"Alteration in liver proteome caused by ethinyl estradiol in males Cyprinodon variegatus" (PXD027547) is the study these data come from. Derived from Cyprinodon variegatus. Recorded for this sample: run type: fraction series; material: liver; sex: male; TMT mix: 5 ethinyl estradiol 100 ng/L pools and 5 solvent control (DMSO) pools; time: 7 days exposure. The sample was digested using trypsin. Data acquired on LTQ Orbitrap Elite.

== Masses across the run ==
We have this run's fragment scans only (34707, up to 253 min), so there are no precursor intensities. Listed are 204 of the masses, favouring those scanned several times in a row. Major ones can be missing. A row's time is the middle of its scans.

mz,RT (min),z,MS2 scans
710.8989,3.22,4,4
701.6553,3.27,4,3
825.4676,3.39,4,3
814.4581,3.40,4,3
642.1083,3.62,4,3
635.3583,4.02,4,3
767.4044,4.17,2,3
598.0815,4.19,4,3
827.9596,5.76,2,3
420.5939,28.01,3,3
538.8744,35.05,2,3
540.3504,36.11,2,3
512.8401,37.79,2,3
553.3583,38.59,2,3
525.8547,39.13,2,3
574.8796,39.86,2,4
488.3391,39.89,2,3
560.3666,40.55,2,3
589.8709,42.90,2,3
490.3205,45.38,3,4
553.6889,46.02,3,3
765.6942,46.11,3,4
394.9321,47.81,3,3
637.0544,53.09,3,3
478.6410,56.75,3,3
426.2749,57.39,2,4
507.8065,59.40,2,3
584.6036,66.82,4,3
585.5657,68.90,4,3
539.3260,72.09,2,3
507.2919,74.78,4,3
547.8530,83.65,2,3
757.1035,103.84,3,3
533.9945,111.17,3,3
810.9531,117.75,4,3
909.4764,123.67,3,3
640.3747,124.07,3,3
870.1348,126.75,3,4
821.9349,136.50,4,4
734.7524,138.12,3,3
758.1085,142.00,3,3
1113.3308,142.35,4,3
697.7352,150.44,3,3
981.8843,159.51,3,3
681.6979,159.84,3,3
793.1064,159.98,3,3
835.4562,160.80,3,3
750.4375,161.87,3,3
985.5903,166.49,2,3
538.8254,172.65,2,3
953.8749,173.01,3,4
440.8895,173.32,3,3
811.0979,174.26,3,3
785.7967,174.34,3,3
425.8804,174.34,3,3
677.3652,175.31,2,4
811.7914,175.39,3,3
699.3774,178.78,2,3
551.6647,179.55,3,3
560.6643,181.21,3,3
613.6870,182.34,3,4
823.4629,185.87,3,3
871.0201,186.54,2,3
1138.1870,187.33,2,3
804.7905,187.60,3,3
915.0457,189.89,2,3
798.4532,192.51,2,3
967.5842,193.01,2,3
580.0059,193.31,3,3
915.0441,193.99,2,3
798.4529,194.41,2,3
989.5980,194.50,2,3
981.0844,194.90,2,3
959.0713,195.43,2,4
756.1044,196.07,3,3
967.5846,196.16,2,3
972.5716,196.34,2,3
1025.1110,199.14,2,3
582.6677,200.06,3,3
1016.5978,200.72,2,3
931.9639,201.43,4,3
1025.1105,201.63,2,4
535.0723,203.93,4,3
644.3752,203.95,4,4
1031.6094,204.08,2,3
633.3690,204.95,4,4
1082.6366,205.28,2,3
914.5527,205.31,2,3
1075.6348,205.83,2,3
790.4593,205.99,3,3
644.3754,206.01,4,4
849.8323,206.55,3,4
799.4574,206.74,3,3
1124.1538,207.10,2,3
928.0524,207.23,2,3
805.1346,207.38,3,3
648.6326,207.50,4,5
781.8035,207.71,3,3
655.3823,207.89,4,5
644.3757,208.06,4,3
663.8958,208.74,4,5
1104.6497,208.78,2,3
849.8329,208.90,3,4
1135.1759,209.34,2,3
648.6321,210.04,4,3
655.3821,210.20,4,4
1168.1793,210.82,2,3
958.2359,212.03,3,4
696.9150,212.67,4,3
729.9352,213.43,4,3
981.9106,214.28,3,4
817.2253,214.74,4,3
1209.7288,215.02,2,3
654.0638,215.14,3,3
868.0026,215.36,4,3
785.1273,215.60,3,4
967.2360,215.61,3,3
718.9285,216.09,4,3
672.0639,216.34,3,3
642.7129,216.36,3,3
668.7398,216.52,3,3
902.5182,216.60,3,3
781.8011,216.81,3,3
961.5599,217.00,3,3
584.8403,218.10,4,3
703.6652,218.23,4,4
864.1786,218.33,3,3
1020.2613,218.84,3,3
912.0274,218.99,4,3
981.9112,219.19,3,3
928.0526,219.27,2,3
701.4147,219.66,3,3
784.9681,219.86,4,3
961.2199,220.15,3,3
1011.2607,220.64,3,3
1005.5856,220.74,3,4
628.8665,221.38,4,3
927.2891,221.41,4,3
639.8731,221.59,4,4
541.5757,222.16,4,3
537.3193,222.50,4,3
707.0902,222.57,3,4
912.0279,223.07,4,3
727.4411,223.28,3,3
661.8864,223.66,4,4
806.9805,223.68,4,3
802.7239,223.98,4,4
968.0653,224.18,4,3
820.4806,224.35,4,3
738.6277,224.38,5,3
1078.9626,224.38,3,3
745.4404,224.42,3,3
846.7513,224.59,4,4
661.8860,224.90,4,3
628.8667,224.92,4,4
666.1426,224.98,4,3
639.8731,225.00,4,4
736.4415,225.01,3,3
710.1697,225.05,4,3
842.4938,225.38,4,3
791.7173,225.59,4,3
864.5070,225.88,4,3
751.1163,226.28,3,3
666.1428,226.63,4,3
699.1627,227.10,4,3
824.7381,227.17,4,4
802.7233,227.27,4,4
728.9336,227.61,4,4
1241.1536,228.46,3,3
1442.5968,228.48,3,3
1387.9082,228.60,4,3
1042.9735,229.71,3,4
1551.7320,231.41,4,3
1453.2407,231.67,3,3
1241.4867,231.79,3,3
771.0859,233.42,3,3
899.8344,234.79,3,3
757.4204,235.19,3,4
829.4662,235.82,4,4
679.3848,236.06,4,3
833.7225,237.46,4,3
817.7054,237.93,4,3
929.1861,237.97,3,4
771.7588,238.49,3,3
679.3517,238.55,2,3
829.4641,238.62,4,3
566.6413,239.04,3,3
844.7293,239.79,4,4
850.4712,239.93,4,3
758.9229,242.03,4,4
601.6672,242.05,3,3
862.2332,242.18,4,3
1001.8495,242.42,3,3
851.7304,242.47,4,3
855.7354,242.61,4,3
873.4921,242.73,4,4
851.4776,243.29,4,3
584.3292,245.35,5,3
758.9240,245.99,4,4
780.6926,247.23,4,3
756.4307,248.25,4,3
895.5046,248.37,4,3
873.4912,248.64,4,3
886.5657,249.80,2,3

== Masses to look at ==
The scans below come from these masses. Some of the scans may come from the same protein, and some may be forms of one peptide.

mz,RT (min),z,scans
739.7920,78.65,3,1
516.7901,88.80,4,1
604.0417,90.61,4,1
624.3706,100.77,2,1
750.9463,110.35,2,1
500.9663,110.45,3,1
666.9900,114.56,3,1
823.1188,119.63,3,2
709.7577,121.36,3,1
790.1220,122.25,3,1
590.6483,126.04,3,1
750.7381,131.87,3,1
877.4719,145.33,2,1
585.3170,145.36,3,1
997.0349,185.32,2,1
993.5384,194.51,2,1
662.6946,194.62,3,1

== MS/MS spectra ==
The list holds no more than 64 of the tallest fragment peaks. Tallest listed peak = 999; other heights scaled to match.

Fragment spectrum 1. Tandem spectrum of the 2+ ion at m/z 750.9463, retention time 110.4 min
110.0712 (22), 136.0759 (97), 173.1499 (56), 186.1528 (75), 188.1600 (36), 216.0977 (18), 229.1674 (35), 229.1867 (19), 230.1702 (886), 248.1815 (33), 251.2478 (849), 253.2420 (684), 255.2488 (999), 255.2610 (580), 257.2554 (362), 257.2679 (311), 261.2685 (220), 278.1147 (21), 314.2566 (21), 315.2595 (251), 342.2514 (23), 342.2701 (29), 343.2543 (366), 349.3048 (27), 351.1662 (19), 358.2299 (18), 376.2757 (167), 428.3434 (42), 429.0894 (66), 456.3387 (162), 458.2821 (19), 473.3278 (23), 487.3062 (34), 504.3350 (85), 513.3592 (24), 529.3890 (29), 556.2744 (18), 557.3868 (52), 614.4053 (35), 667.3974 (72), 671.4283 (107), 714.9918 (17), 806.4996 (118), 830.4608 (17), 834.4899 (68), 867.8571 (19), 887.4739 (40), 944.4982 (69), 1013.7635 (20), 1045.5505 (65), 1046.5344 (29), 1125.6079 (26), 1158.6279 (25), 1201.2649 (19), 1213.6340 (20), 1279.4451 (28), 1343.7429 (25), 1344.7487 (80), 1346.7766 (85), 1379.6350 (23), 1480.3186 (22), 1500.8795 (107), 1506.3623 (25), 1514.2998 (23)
Hits: {"[TMT6plex]-LLTGGYYQK[TMT6plex]": "high"}
Source protein: 4-aminobutyrate aminotransferase (A0A3Q2EGD5)
Annotated peaks: 136.08 (immonium Y); 216.10 (TGG internal); 230.17 (whole tag); 278.11 (GGY internal); 315.26 (a(1)); 343.25 (b(1)); 376.28 (y(1)); 428.34 (a(2)); 456.34 (b(2)); 487.31 (y(2)-NH3); 504.34 (y(2)); 529.39 (a(3)); 557.39 (b(3)); 614.41 (b(4)); 667.40 (y(3)); 671.43 (b(5)); 806.50 (a(6)); 830.46 (y(4)); 834.49 (b(6)); 887.47 (y(5)); 944.50 (y(6)); 1045.55 (y(7)); 1125.61 (b(8)); 1158.63 (y(8)); 1500.88 (prec)

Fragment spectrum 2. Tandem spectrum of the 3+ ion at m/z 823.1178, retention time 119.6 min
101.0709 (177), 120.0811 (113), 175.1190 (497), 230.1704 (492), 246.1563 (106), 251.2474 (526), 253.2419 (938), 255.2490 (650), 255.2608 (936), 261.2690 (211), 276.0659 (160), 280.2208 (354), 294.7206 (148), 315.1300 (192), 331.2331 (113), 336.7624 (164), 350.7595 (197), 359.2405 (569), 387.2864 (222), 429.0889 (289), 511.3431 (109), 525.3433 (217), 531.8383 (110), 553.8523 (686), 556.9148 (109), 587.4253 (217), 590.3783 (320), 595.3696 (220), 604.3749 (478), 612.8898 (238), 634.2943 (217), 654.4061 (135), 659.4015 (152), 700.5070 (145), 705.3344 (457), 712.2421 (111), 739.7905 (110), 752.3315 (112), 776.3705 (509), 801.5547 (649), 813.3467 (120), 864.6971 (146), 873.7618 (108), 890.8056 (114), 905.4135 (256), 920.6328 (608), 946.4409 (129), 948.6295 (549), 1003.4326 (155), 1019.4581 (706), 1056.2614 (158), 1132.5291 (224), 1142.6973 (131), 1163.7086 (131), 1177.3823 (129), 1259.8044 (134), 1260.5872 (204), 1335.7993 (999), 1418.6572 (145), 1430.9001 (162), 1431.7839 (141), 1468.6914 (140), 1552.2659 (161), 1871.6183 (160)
Hits: {"[TMT6plex]-K[TMT6plex]LTFTGTQINEAAC[Carbamidomethyl]DLAR": "high"}
Source protein: Betaine-homocysteine methyltransferase (A0A3Q2E1F2)
Annotated peaks: 101.07 (immonium Q); 120.08 (immonium F); 175.12 (y(1)); 230.17 (whole tag); 246.16 (y(2)); 276.07 (C[Carbamidomethyl]D internal); 315.13 (NEA internal); 350.76 (b(2)^2); 359.24 (y(3)); 525.34 (b(5)^2); 553.85 (b(6)^2); 587.43 (b(1)); 595.37 (b(7)-H2O^2); 604.37 (b(7)^2); 634.29 (y(5)); 659.40 (b(8)-H2O^2); 700.51 (b(2)); 705.33 (y(6)); 776.37 (y(7)); 801.55 (b(3)); 905.41 (y(8)); 920.63 (a(4)); 948.63 (b(4)); 1019.46 (y(9)); 1132.53 (y(10)); 1260.59 (y(11)); 1335.80 (b(8)); 1418.66 (y(13))

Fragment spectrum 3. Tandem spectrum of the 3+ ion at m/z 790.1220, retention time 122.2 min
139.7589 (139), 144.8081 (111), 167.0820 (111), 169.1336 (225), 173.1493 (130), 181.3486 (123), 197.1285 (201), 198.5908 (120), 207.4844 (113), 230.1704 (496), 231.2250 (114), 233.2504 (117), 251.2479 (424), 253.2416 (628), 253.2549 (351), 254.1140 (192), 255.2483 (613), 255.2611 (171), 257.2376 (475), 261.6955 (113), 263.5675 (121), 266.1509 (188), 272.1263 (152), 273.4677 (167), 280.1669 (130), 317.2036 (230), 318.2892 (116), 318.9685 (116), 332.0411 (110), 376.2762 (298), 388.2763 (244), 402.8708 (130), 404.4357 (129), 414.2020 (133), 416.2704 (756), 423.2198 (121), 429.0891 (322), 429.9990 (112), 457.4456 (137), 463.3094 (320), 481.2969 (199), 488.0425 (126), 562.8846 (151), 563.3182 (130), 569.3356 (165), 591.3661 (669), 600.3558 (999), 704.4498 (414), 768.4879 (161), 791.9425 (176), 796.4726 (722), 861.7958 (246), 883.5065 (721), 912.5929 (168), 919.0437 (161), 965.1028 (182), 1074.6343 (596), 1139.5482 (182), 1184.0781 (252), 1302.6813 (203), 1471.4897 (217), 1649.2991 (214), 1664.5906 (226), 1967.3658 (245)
Hits: {"[TMT6plex]-SVPSPVSPVTNPSSVIQSK[TMT6plex]": "high"}
Source protein: Cordon-bleu WH2 repeat protein like 1 (A0A3Q2C8X7)
Annotated peaks: 230.17 (whole tag); 254.11 (PSS-H2O internal); 272.13 (PSS internal); 317.20 (b(1)); 376.28 (y(1)); 388.28 (a(2)); 416.27 (b(2)); 463.31 (y(2)); 591.37 (y(3)); 600.36 (b(4)); 704.45 (y(4)); 796.47 (b(6)); 883.51 (b(7)); 1074.63 (y(8))

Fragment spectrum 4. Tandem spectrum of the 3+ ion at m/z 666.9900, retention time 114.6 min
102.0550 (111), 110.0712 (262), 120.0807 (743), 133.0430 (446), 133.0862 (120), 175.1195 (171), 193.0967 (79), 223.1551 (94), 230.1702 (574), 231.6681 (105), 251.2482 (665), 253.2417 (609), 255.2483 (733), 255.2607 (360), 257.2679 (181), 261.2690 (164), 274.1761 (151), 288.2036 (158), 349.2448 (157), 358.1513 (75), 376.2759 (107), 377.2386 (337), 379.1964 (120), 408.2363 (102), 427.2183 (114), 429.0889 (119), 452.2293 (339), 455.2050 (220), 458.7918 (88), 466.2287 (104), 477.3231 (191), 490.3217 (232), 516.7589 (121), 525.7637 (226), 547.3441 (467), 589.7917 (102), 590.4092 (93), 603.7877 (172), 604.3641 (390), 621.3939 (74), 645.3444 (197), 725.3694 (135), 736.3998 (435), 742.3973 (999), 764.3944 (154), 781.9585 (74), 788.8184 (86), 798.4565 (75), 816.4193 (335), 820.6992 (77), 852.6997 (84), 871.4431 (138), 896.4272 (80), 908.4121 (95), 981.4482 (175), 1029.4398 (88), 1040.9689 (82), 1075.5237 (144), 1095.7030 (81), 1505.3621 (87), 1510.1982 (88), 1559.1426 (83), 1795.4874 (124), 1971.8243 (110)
Hits: {"[TMT6plex]-FIGGC[Carbamidomethyl]C[Carbamidomethyl]GFEPYH[Carbamidomethyl]IR": "medium"}
Source protein: Betaine-homocysteine methyltransferase (A0A3Q2E1F2), if the peptide is right
Annotated peaks: 102.06 (immonium E); 110.07 (immonium H); 120.08 (immonium F); 133.04 (immonium C(cam)); 175.12 (y(1)); 230.17 (whole tag); 288.20 (y(2)); 349.24 (a(1)); 377.24 (b(1)); 427.22 (y(6)-H2O^2); 455.21 (PYH[Carbamidomethyl] internal); 490.32 (b(2)); 547.34 (b(3)); 604.36 (b(4)); 645.34 (y(4)); 725.37 (y(5)-NH3); 736.40 (a(5)); 742.40 (y(5)); 764.39 (b(5)); 871.44 (y(6)); 981.45 (b(7)); 1075.52 (y(8))

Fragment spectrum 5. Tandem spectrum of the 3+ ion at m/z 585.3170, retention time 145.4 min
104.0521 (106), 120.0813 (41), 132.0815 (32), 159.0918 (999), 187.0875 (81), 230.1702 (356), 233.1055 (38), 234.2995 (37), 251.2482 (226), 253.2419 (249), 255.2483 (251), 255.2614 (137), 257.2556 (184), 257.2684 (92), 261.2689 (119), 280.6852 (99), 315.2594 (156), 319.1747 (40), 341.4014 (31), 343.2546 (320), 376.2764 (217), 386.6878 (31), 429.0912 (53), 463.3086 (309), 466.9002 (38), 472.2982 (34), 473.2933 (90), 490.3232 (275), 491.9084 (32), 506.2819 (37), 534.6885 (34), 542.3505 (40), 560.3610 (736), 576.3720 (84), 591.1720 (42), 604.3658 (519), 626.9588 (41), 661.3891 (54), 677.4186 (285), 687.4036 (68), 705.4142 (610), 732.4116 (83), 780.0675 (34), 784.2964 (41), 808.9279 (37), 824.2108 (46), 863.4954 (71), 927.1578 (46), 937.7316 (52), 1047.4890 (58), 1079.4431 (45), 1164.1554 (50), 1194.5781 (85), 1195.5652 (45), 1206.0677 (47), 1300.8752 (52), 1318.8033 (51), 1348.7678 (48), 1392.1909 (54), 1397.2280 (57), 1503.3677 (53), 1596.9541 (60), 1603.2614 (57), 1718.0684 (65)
Hits: {"[TMT6plex]-IFNTWMGDPSK[TMT6plex]": "high"}
Source protein: 4-aminobutyrate aminotransferase (A0A3Q2EGD5)
Annotated peaks: 104.05 (immonium M); 120.08 (immonium F); 159.09 (immonium W); 230.17 (whole tag); 280.69 (y(3)^2); 315.26 (a(1)); 343.25 (b(1)); 376.28 (y(1)); 463.31 (y(2)); 490.32 (b(2)); 542.35 (y(3)-H2O); 560.36 (y(3)); 576.37 (a(3)); 604.37 (b(3)); 677.42 (a(4)); 687.40 (b(4)-H2O); 705.41 (b(4)); 732.41 (y(5)); 1194.58 (b(8))

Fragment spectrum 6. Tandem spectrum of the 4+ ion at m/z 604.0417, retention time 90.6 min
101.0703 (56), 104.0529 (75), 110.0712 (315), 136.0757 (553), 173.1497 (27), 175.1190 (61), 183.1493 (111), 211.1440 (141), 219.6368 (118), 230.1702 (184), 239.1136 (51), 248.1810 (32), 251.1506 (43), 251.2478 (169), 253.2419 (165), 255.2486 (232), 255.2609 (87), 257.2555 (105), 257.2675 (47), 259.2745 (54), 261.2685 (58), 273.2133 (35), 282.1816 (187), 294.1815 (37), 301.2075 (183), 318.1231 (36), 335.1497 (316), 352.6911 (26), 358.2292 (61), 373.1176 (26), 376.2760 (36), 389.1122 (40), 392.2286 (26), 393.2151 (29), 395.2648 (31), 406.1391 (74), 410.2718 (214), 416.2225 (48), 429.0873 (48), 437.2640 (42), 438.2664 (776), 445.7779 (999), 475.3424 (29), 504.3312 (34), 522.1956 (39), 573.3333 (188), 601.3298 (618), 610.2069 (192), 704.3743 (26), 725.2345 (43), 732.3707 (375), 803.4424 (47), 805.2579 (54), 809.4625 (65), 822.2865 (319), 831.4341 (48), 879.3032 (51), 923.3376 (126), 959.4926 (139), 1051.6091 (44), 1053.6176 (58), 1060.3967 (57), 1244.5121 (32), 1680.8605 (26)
Hits: {"[TMT6plex]-AHYMVQPLALHTPDC[Carbamidomethyl]DC[Carbamidomethyl]R": "high"}
Source protein: Betaine-homocysteine methyltransferase (A0A3Q2E1F2)
Annotated peaks: 101.07 (immonium Q); 104.05 (immonium M); 110.07 (immonium H); 136.08 (immonium Y); 175.12 (y(1)); 183.15 (PL-CO internal); 211.14 (PL internal); 219.64 (b(2)^2); 230.17 (whole tag); 239.11 (HT internal); 251.15 (LH internal); 273.21 (a(1)); 282.18 (PLA internal); 301.21 (b(1)); 318.12 (y(2)-NH3); 335.15 (y(2)); 373.12 (PDC[Carbamidomethyl] internal); 395.26 (PLAL internal); 410.27 (a(2)); 416.22 (b(5)^2); 438.27 (b(2)); 573.33 (a(3)); 601.33 (b(3)); 610.21 (y(4)); 704.37 (a(4)); 725.23 (y(5)); 732.37 (b(4)); 803.44 (a(5)); 805.26 (y(6)-NH3); 822.29 (y(6)); 831.43 (b(5)); 923.34 (y(7)); 959.49 (b(6)); 1060.40 (y(8)); 1244.51 (y(10))

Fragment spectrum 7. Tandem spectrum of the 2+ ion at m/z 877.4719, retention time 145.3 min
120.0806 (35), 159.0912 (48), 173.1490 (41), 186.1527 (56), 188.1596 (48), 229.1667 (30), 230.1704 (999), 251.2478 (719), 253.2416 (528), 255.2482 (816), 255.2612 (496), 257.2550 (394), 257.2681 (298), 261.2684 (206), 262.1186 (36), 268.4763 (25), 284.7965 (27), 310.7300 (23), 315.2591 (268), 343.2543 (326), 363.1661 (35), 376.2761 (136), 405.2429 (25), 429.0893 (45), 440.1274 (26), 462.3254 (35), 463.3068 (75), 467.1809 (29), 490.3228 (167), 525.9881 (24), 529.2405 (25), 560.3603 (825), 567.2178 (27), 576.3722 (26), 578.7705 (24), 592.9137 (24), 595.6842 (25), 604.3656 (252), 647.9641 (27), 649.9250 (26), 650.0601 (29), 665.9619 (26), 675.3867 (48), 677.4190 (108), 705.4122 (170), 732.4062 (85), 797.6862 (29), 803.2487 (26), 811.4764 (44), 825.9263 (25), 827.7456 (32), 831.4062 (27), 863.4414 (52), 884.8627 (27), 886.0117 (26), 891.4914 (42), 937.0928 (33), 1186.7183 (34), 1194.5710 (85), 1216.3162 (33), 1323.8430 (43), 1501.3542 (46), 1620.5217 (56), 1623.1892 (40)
The same neutral mass as scan 5, at another charge and at about the same time. The peaks in common include scan 5's b(2), b(3), b(4), b(8), y(1), y(2), y(3) and y(5).
Hits: {"[TMT6plex]-IFNTWMGDPSK[TMT6plex]": "high"}
Source protein: 4-aminobutyrate aminotransferase (A0A3Q2EGD5)
Annotated peaks: 120.08 (immonium F); 159.09 (immonium W); 230.17 (whole tag); 315.26 (a(1)); 343.25 (b(1)); 363.17 (FNT internal); 376.28 (y(1)); 462.33 (a(2)); 463.31 (y(2)); 490.32 (b(2)); 560.36 (y(3)); 576.37 (a(3)); 604.37 (b(3)); 675.39 (y(4)); 677.42 (a(4)); 705.41 (b(4)); 732.41 (y(5)); 863.44 (y(6)); 891.49 (b(5)); 1194.57 (b(8))

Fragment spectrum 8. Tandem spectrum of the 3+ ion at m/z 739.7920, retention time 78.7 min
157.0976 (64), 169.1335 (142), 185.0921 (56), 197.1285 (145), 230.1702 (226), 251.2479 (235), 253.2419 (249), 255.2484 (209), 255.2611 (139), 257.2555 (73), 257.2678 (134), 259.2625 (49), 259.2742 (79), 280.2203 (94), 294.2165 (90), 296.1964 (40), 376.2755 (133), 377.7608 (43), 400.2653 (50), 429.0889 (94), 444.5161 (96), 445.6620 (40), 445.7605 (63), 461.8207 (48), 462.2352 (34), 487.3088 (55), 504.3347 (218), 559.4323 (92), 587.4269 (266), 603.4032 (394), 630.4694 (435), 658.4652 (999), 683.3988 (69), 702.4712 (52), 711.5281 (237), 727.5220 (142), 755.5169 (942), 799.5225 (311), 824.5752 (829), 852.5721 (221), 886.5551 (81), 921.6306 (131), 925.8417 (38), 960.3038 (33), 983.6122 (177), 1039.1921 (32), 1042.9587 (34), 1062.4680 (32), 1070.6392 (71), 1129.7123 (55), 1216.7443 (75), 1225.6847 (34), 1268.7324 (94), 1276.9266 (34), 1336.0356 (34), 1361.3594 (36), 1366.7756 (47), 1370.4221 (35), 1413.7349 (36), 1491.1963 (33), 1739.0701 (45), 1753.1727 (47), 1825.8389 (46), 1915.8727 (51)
Hits: {"[TMT6plex]-K[TMT6plex]APPPPTSPSPVVQK[TMT6plex]": "high"}
Source protein: Cordon-bleu WH2 repeat protein like 1 (A0A3Q2C8X7)
Annotated peaks: 157.10 (SP-CO internal); 169.13 (PV-CO internal); 185.09 (SP internal); 197.13 (PV internal); 230.17 (whole tag); 294.22 (b(1)^2); 296.20 (PVV internal); 376.28 (y(1)); 400.27 (y(5)^2); 487.31 (y(2)-NH3); 504.33 (y(2)); 559.43 (a(1)); 587.43 (b(1)); 603.40 (y(3)); 630.47 (a(2)); 658.47 (b(2)); 683.40 (y(11)^2); 702.47 (y(4)); 727.52 (a(3)); 755.52 (b(3)); 799.52 (y(5)); 824.58 (a(4)); 852.57 (b(4)); 886.56 (y(6)); 983.61 (y(7)); 1070.64 (y(8)); 1129.71 (b(7)-H2O); 1216.74 (b(8)-H2O); 1268.73 (y(10))

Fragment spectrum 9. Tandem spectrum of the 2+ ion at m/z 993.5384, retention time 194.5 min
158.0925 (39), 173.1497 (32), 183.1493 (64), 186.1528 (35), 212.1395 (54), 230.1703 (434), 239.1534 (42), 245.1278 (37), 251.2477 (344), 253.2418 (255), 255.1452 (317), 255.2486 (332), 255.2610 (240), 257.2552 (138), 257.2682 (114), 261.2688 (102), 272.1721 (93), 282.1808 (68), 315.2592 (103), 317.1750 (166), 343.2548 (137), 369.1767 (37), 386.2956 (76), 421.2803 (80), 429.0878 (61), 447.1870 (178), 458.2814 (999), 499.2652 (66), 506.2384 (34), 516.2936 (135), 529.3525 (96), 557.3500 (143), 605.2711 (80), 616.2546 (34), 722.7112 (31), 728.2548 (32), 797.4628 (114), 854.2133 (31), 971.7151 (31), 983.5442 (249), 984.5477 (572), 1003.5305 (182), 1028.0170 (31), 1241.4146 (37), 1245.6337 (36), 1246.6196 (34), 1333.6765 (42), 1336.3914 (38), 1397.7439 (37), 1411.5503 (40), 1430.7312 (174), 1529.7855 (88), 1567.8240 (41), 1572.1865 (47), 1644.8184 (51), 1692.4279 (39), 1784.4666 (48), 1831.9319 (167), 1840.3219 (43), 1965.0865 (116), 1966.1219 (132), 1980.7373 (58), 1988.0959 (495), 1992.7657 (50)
Hits: {"[TMT6plex]-LDVPSFDWPIAPFPR": "high"}
Source protein: 4-aminobutyrate aminotransferase (A0A3Q2EGD5)
Annotated peaks: 158.09 (y(1)-NH3); 230.17 (whole tag); 245.13 (PF internal); 255.15 (y(2)-NH3); 272.17 (y(2)); 282.18 (PIA internal); 315.26 (a(1)); 343.25 (b(1)); 447.19 (PSFD internal); 458.28 (b(2)); 499.27 (y(4)-NH3); 516.29 (y(4)); 529.35 (a(3)); 557.35 (b(3)); 797.46 (y(7)); 983.54 (y(8)); 1003.53 (b(7)); 1245.63 (y(10)); 1567.82 (b(12))

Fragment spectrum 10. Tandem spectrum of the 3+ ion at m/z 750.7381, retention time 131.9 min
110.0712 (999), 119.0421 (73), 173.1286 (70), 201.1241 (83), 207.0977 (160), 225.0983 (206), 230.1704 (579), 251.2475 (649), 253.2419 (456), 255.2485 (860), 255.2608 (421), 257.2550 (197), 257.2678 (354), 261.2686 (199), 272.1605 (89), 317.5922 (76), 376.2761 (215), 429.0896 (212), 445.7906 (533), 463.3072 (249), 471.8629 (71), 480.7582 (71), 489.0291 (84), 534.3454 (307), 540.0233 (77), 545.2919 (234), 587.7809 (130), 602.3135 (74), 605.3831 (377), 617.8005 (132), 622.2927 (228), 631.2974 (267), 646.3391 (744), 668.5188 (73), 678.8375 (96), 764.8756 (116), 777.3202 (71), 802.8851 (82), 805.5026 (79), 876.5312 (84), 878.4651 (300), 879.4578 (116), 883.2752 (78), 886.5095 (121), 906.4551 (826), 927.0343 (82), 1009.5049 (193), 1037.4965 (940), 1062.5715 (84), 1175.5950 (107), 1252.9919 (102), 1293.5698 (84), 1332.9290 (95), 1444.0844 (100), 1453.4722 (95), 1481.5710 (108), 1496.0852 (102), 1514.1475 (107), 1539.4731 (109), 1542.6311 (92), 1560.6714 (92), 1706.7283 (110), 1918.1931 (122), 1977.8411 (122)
Hits: {"[TMT6plex]-WETPYMHSLATVAASK[TMT6plex]": "high"}
Source protein: Guanidinoacetate N-methyltransferase (A0A3Q2ECD4)
Annotated peaks: 110.07 (immonium H); 173.13 (SL-CO internal); 201.12 (SL internal); 225.10 (HS internal); 230.17 (whole tag); 272.16 (SLA internal); 376.28 (y(1)); 463.31 (y(2)); 534.35 (y(3)); 545.29 (b(2)); 587.78 (b(7)^2); 605.38 (y(4)); 622.29 (b(8)-H2O^2); 631.30 (b(8)^2); 646.34 (b(3)); 678.84 (b(9)-H2O^2); 764.88 (b(11)-H2O^2); 805.50 (y(6)); 876.53 (y(7)); 878.47 (a(5)); 906.46 (b(5)); 1009.50 (a(6)); 1037.50 (b(6))

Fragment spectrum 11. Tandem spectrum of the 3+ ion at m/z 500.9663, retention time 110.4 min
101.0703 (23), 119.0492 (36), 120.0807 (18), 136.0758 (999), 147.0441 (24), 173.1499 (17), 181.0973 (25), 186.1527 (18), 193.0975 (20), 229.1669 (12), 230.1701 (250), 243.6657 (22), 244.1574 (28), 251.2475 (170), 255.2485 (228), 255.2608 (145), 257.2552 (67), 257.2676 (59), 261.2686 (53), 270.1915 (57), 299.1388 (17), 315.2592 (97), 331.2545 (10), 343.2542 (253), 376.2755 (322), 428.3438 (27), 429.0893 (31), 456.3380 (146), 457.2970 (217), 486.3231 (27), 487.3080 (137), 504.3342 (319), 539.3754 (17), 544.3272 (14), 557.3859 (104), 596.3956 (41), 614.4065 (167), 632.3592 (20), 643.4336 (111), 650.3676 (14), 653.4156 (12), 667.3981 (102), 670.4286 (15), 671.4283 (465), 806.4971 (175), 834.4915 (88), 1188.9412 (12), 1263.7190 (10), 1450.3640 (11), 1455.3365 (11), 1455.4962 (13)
Same neutral mass as scan 1, at another charge and at about the same time. Shared peaks include scan 1's b(2), b(3), b(4), b(5), b(6), y(1), y(2) and y(3).
Hits: {"[TMT6plex]-LLTGGYYQK[TMT6plex]": "high"}
Source protein: 4-aminobutyrate aminotransferase (A0A3Q2EGD5)
Annotated peaks: 101.07 (immonium Q); 136.08 (immonium Y); 230.17 (whole tag); 244.16 (y(2)-NH3^2); 315.26 (a(1)); 343.25 (b(1)); 376.28 (y(1)); 428.34 (a(2)); 456.34 (b(2)); 486.32 (y(2)-H2O); 487.31 (y(2)-NH3); 504.33 (y(2)); 539.38 (b(3)-H2O); 557.39 (b(3)); 596.40 (b(4)-H2O); 614.41 (b(4)); 643.43 (a(5)); 650.37 (y(3)-NH3); 653.42 (b(5)-H2O); 667.40 (y(3)); 671.43 (b(5)); 806.50 (a(6)); 834.49 (b(6))

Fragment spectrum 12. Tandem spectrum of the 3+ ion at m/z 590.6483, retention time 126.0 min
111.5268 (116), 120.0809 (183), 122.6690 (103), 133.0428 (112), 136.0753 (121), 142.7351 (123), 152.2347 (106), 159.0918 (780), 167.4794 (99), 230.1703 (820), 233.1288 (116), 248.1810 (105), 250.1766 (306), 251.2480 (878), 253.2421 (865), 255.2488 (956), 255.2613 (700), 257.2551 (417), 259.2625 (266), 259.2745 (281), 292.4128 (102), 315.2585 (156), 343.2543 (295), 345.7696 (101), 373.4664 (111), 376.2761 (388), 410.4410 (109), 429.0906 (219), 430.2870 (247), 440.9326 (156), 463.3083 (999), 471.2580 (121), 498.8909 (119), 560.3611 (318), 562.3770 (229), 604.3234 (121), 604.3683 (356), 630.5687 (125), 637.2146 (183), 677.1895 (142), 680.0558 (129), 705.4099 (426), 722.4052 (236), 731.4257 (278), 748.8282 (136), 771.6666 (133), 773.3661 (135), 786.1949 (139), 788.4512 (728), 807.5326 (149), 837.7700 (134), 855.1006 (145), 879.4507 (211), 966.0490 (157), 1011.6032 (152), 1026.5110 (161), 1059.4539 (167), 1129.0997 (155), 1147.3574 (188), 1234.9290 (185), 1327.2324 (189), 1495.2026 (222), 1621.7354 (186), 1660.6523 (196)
Against scan 7, this peptide measures about 15.99 Da heavier. The peaks in common include that scan's b(1), b(3), b(4), y(1), y(2) and y(3). Moved by the same mass: that scan's y(6) to 879.45.
Hits: {"[TMT6plex]-IFNTWM[Oxidation]GDPSK[TMT6plex]": "high"}
Source protein: 4-aminobutyrate aminotransferase (A0A3Q2EGD5)
Annotated peaks: 120.08 (immonium F); 159.09 (immonium W); 230.17 (whole tag); 315.26 (a(1)); 343.25 (b(1)); 376.28 (y(1)); 463.31 (y(2)); 560.36 (y(3)); 604.37 (b(3)); 705.41 (b(4)); 879.45 (y(6))
Looks chimeric with: [TMT6plex]-ISPFGGPYC[Carbamidomethyl]VSK[TMT6plex], 3+, precursor 590.66. Ions: 430.29 (b(2)); 562.38 (y(3)); 722.41 (y(4)); 731.43 (b(5)); 788.45 (b(6))

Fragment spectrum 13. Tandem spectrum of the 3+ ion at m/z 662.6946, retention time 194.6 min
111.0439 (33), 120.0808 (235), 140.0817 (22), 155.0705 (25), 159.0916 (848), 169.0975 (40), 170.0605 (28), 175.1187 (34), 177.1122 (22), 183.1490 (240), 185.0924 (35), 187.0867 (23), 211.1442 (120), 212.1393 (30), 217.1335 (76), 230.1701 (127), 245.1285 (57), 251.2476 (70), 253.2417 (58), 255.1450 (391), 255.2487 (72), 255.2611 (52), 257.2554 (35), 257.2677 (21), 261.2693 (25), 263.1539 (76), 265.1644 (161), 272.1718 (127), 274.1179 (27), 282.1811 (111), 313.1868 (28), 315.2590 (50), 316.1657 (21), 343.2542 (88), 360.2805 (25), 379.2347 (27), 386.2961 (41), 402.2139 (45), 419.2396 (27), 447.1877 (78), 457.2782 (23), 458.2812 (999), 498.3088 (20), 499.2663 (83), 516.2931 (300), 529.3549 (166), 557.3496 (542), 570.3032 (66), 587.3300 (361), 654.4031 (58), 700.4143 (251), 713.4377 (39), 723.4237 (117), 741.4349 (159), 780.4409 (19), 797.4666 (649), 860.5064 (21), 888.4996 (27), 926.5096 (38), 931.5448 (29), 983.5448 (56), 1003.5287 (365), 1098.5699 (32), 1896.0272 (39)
Same neutral mass as scan 9, at another charge and at about the same time. Shared peaks include that scan's b(1), b(2), b(3), b(7), y(2), y(4), y(7) and y(8).
Hits: {"[TMT6plex]-LDVPSFDWPIAPFPR": "high"}
Source protein: 4-aminobutyrate aminotransferase (A0A3Q2EGD5)
Annotated peaks: 120.08 (immonium F); 159.09 (immonium W); 169.10 (AP internal); 175.12 (y(1)); 183.15 (PI-CO internal); 185.09 (PS internal); 211.14 (PI internal); 217.13 (PF-CO internal); 230.17 (whole tag); 245.13 (PF internal); 255.15 (y(2)-NH3); 272.17 (y(2)); 282.18 (PIA internal); 315.26 (a(1)); 316.17 (APF internal); 343.25 (b(1)); 379.23 (PIAP internal); 402.21 (y(3)-NH3); 419.24 (y(3)); 447.19 (PSFD internal); 458.28 (b(2)); 499.27 (y(4)-NH3); 516.29 (y(4)); 529.35 (a(3)); 557.35 (b(3)); 570.30 (y(5)-NH3); 587.33 (y(5)); 654.40 (b(4)); 700.41 (y(6)); 713.44 (a(5)); 723.42 (b(5)-H2O); 741.43 (b(5)); 780.44 (y(7)-NH3); 797.47 (y(7)); 860.51 (a(6)); 888.50 (b(6)); 983.54 (y(8)); 1003.53 (b(7)); 1098.57 (y(9))

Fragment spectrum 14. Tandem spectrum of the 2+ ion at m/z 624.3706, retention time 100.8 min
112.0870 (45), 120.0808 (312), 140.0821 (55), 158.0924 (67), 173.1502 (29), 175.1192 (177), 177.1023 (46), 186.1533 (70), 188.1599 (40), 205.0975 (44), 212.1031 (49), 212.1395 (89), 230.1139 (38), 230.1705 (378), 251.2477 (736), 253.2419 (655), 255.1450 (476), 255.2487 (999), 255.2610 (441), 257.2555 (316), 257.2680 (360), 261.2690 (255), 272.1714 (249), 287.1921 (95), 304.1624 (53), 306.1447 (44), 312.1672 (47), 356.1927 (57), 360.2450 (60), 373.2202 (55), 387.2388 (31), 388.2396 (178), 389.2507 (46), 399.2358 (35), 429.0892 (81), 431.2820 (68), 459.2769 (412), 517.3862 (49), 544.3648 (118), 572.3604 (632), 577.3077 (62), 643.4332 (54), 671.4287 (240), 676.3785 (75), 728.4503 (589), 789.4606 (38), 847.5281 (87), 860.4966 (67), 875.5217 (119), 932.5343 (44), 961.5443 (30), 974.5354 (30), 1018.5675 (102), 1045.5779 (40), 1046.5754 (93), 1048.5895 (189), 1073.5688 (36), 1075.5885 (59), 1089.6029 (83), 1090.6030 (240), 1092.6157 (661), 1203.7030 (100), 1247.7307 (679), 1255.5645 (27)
Hits: {"[TMT6plex]-GTALVGFTPR": "high"}
Source protein: Formiminotransferase cyclodeaminase N-terminal like 1 (A0A3Q2CLC2)
Annotated peaks: 112.09 (immonium R-NH3); 120.08 (immonium F); 158.09 (y(1)-NH3); 175.12 (y(1)); 230.17 (whole tag); 255.15 (y(2)-NH3); 272.17 (y(2)); 287.19 (b(1)); 306.14 (GFT internal); 356.19 (y(3)-NH3); 360.25 (a(2)); 373.22 (y(3)); 388.24 (b(2)); 431.28 (a(3)); 459.28 (b(3)); 544.36 (a(4)); 572.36 (b(4)); 577.31 (y(5)); 643.43 (a(5)); 671.43 (b(5)); 676.38 (y(6)); 728.45 (b(6)); 789.46 (y(7)); 847.53 (a(7)); 860.50 (y(8)); 875.52 (b(7)); 961.54 (y(9)); 1247.73 (prec)

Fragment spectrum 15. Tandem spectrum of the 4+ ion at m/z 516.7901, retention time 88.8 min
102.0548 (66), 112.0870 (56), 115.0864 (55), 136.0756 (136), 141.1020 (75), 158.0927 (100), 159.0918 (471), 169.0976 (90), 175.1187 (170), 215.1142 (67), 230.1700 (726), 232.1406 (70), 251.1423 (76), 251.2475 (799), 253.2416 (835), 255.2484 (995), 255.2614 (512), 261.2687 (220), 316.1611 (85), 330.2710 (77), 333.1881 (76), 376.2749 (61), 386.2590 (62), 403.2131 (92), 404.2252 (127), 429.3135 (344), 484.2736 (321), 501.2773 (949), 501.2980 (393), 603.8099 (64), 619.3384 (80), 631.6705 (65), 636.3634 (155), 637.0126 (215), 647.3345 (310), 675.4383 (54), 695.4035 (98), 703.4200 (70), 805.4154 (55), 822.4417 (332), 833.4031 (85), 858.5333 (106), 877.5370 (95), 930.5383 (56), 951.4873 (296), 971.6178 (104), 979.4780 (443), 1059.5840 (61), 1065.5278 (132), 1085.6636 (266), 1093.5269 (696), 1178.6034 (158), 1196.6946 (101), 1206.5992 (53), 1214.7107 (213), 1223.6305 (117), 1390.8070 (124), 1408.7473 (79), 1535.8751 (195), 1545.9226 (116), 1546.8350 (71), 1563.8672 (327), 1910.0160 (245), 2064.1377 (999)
Hits: {"[TMT6plex]-RDYWENLK[TMT6plex]PATGR": "high"}
Source protein: Betaine-homocysteine methyltransferase (A0A3Q2E1F2)
Annotated peaks: 102.05 (immonium E); 112.09 (immonium R-NH3); 136.08 (immonium Y); 141.10 (PA-CO internal); 158.09 (y(1)-NH3); 159.09 (immonium W); 169.10 (PA internal); 175.12 (y(1)); 215.11 (y(2)-NH3); 230.17 (whole tag); 232.14 (y(2)); 251.14 (y(5)^2); 316.16 (y(3)-NH3); 333.19 (y(3)); 404.23 (y(4)); 484.27 (b(2)-NH3); 501.28 (y(5)); 501.30 (b(2)); 603.81 (b(7)^2); 636.36 (a(3)); 647.33 (b(3)-NH3); 858.53 (y(6)); 951.49 (a(5)); 971.62 (y(7)); 979.48 (b(5)); 1065.53 (a(6)); 1085.66 (y(8)); 1093.53 (b(6)); 1196.69 (y(9)-H2O); 1206.60 (b(7)); 1214.71 (y(9)); 1535.88 (a(8)); 1546.84 (b(8)-NH3); 1563.87 (b(8)); 2064.14 (prec)

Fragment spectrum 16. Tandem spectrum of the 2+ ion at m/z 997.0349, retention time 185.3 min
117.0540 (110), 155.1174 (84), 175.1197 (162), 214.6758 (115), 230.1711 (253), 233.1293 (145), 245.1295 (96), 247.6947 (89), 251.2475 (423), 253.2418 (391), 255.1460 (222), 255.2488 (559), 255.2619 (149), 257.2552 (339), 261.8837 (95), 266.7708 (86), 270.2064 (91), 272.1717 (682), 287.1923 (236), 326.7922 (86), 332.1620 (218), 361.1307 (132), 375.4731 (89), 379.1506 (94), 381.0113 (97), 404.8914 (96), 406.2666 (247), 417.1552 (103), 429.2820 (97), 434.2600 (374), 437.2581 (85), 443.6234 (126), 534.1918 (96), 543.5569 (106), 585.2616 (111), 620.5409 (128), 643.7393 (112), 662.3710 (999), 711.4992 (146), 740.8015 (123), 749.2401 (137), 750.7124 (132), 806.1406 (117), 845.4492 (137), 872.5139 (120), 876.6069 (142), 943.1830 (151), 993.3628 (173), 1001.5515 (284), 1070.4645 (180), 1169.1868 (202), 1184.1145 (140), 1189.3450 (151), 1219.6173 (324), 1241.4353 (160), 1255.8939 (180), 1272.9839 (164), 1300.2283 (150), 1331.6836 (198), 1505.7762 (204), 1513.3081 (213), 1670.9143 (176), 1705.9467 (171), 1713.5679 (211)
Hits: {"[TMT6plex]-GFIDLPEFPYALEPR": "high"}
Source protein: Betaine-homocysteine methyltransferase (A0A3Q2E1F2)
Annotated peaks: 175.12 (y(1)); 230.17 (whole tag); 255.15 (y(2)-NH3); 272.17 (y(2)); 287.19 (b(1)); 332.16 (PYA internal); 406.27 (a(2)); 434.26 (b(2)); 662.37 (b(4)); 845.45 (y(7)); 872.51 (b(6)); 1001.55 (b(7)); 1331.68 (y(11))

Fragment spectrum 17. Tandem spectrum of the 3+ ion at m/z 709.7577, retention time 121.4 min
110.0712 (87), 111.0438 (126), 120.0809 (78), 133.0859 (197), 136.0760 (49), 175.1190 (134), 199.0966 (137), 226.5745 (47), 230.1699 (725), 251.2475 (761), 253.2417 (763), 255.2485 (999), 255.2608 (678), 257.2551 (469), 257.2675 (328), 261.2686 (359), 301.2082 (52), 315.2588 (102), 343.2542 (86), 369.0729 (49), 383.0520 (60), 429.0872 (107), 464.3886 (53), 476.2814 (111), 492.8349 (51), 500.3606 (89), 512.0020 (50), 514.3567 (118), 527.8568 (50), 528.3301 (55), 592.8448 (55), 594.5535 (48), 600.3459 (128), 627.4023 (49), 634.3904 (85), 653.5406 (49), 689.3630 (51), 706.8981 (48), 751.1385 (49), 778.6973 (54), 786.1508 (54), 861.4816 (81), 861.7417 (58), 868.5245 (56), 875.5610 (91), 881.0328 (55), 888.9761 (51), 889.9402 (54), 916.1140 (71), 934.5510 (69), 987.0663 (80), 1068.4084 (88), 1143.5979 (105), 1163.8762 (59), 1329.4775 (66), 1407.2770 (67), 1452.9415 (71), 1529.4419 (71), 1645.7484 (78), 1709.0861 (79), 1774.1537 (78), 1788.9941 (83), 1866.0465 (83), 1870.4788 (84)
Hits: {"[TMT6plex]-IANVK[TMT6plex]PADLGVDLTSR": "fairly high"}
Source protein: Electron transfer flavoprotein subunit beta (A0A3Q2DAM2)
Annotated peaks: 175.12 (y(1)); 230.17 (whole tag); 315.26 (a(1)); 343.25 (b(1)); 476.28 (y(4)); 492.83 (b(5)^2); 528.33 (b(3)); 627.40 (b(4)); 634.39 (b(8)^2); 1143.60 (y(11))

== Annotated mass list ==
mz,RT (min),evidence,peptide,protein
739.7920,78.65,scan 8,[TMT6plex]-K[TMT6plex]APPPPTSPSPVVQK[TMT6plex],Cordon-bleu WH2 repeat protein like 1 (A0A3Q2C8X7)
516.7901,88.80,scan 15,[TMT6plex]-RDYWENLK[TMT6plex]PATGR,Betaine-homocysteine methyltransferase (A0A3Q2E1F2)
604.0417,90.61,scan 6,[TMT6plex]-AHYMVQPLALHTPDC[Carbamidomethyl]DC[Carbamidomethyl]R,Betaine-homocysteine methyltransferase (A0A3Q2E1F2)
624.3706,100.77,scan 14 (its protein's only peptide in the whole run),[TMT6plex]-GTALVGFTPR,Formiminotransferase cyclodeaminase N-terminal like 1 (A0A3Q2CLC2) (rests on one peptide)
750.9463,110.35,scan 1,[TMT6plex]-LLTGGYYQK[TMT6plex],4-aminobutyrate aminotransferase (A0A3Q2EGD5)
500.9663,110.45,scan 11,[TMT6plex]-LLTGGYYQK[TMT6plex],4-aminobutyrate aminotransferase (A0A3Q2EGD5)
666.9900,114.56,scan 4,[TMT6plex]-FIGGC[Carbamidomethyl]C[Carbamidomethyl]GFEPYH[Carbamidomethyl]IR (uncertain),"Betaine-homocysteine methyltransferase (A0A3Q2E1F2), if the peptide is right"
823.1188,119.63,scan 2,[TMT6plex]-K[TMT6plex]LTFTGTQINEAAC[Carbamidomethyl]DLAR,Betaine-homocysteine methyltransferase (A0A3Q2E1F2)
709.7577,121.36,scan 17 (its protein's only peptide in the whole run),[TMT6plex]-IANVK[TMT6plex]PADLGVDLTSR,Electron transfer flavoprotein subunit beta (A0A3Q2DAM2) (rests on one peptide)
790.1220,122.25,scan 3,[TMT6plex]-SVPSPVSPVTNPSSVIQSK[TMT6plex],Cordon-bleu WH2 repeat protein like 1 (A0A3Q2C8X7)
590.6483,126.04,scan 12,[TMT6plex]-IFNTWM[Oxidation]GDPSK[TMT6plex],4-aminobutyrate aminotransferase (A0A3Q2EGD5)
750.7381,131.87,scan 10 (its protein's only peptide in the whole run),[TMT6plex]-WETPYMHSLATVAASK[TMT6plex],Guanidinoacetate N-methyltransferase (A0A3Q2ECD4) (rests on one peptide)
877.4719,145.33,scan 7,[TMT6plex]-IFNTWMGDPSK[TMT6plex],4-aminobutyrate aminotransferase (A0A3Q2EGD5)
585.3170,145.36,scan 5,[TMT6plex]-IFNTWMGDPSK[TMT6plex],4-aminobutyrate aminotransferase (A0A3Q2EGD5)
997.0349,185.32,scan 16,[TMT6plex]-GFIDLPEFPYALEPR,Betaine-homocysteine methyltransferase (A0A3Q2E1F2)
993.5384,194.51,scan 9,[TMT6plex]-LDVPSFDWPIAPFPR,4-aminobutyrate aminotransferase (A0A3Q2EGD5)
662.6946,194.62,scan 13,[TMT6plex]-LDVPSFDWPIAPFPR,4-aminobutyrate aminotransferase (A0A3Q2EGD5)

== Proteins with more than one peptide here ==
- Scans 1, 5, 7, 9, 11, 12 and 13: 3 peptides of 4-aminobutyrate aminotransferase (A0A3Q2EGD5). These scans cover residues 53-67, 176-184 and 195-205 of its 317 residues.
- Scans 2, 6, 15 and 16: 4 peptides of Betaine-homocysteine methyltransferase (A0A3Q2E1F2). These scans cover residues 84-101, 235-267 and 342-354 of its 397 residues. Scan 4 may belong here too.
- Scans 3 and 8: 2 peptides of Cordon-bleu WH2 repeat protein like 1 (A0A3Q2C8X7). These scans cover residues 388-402 and 968-986 of its 1006 residues.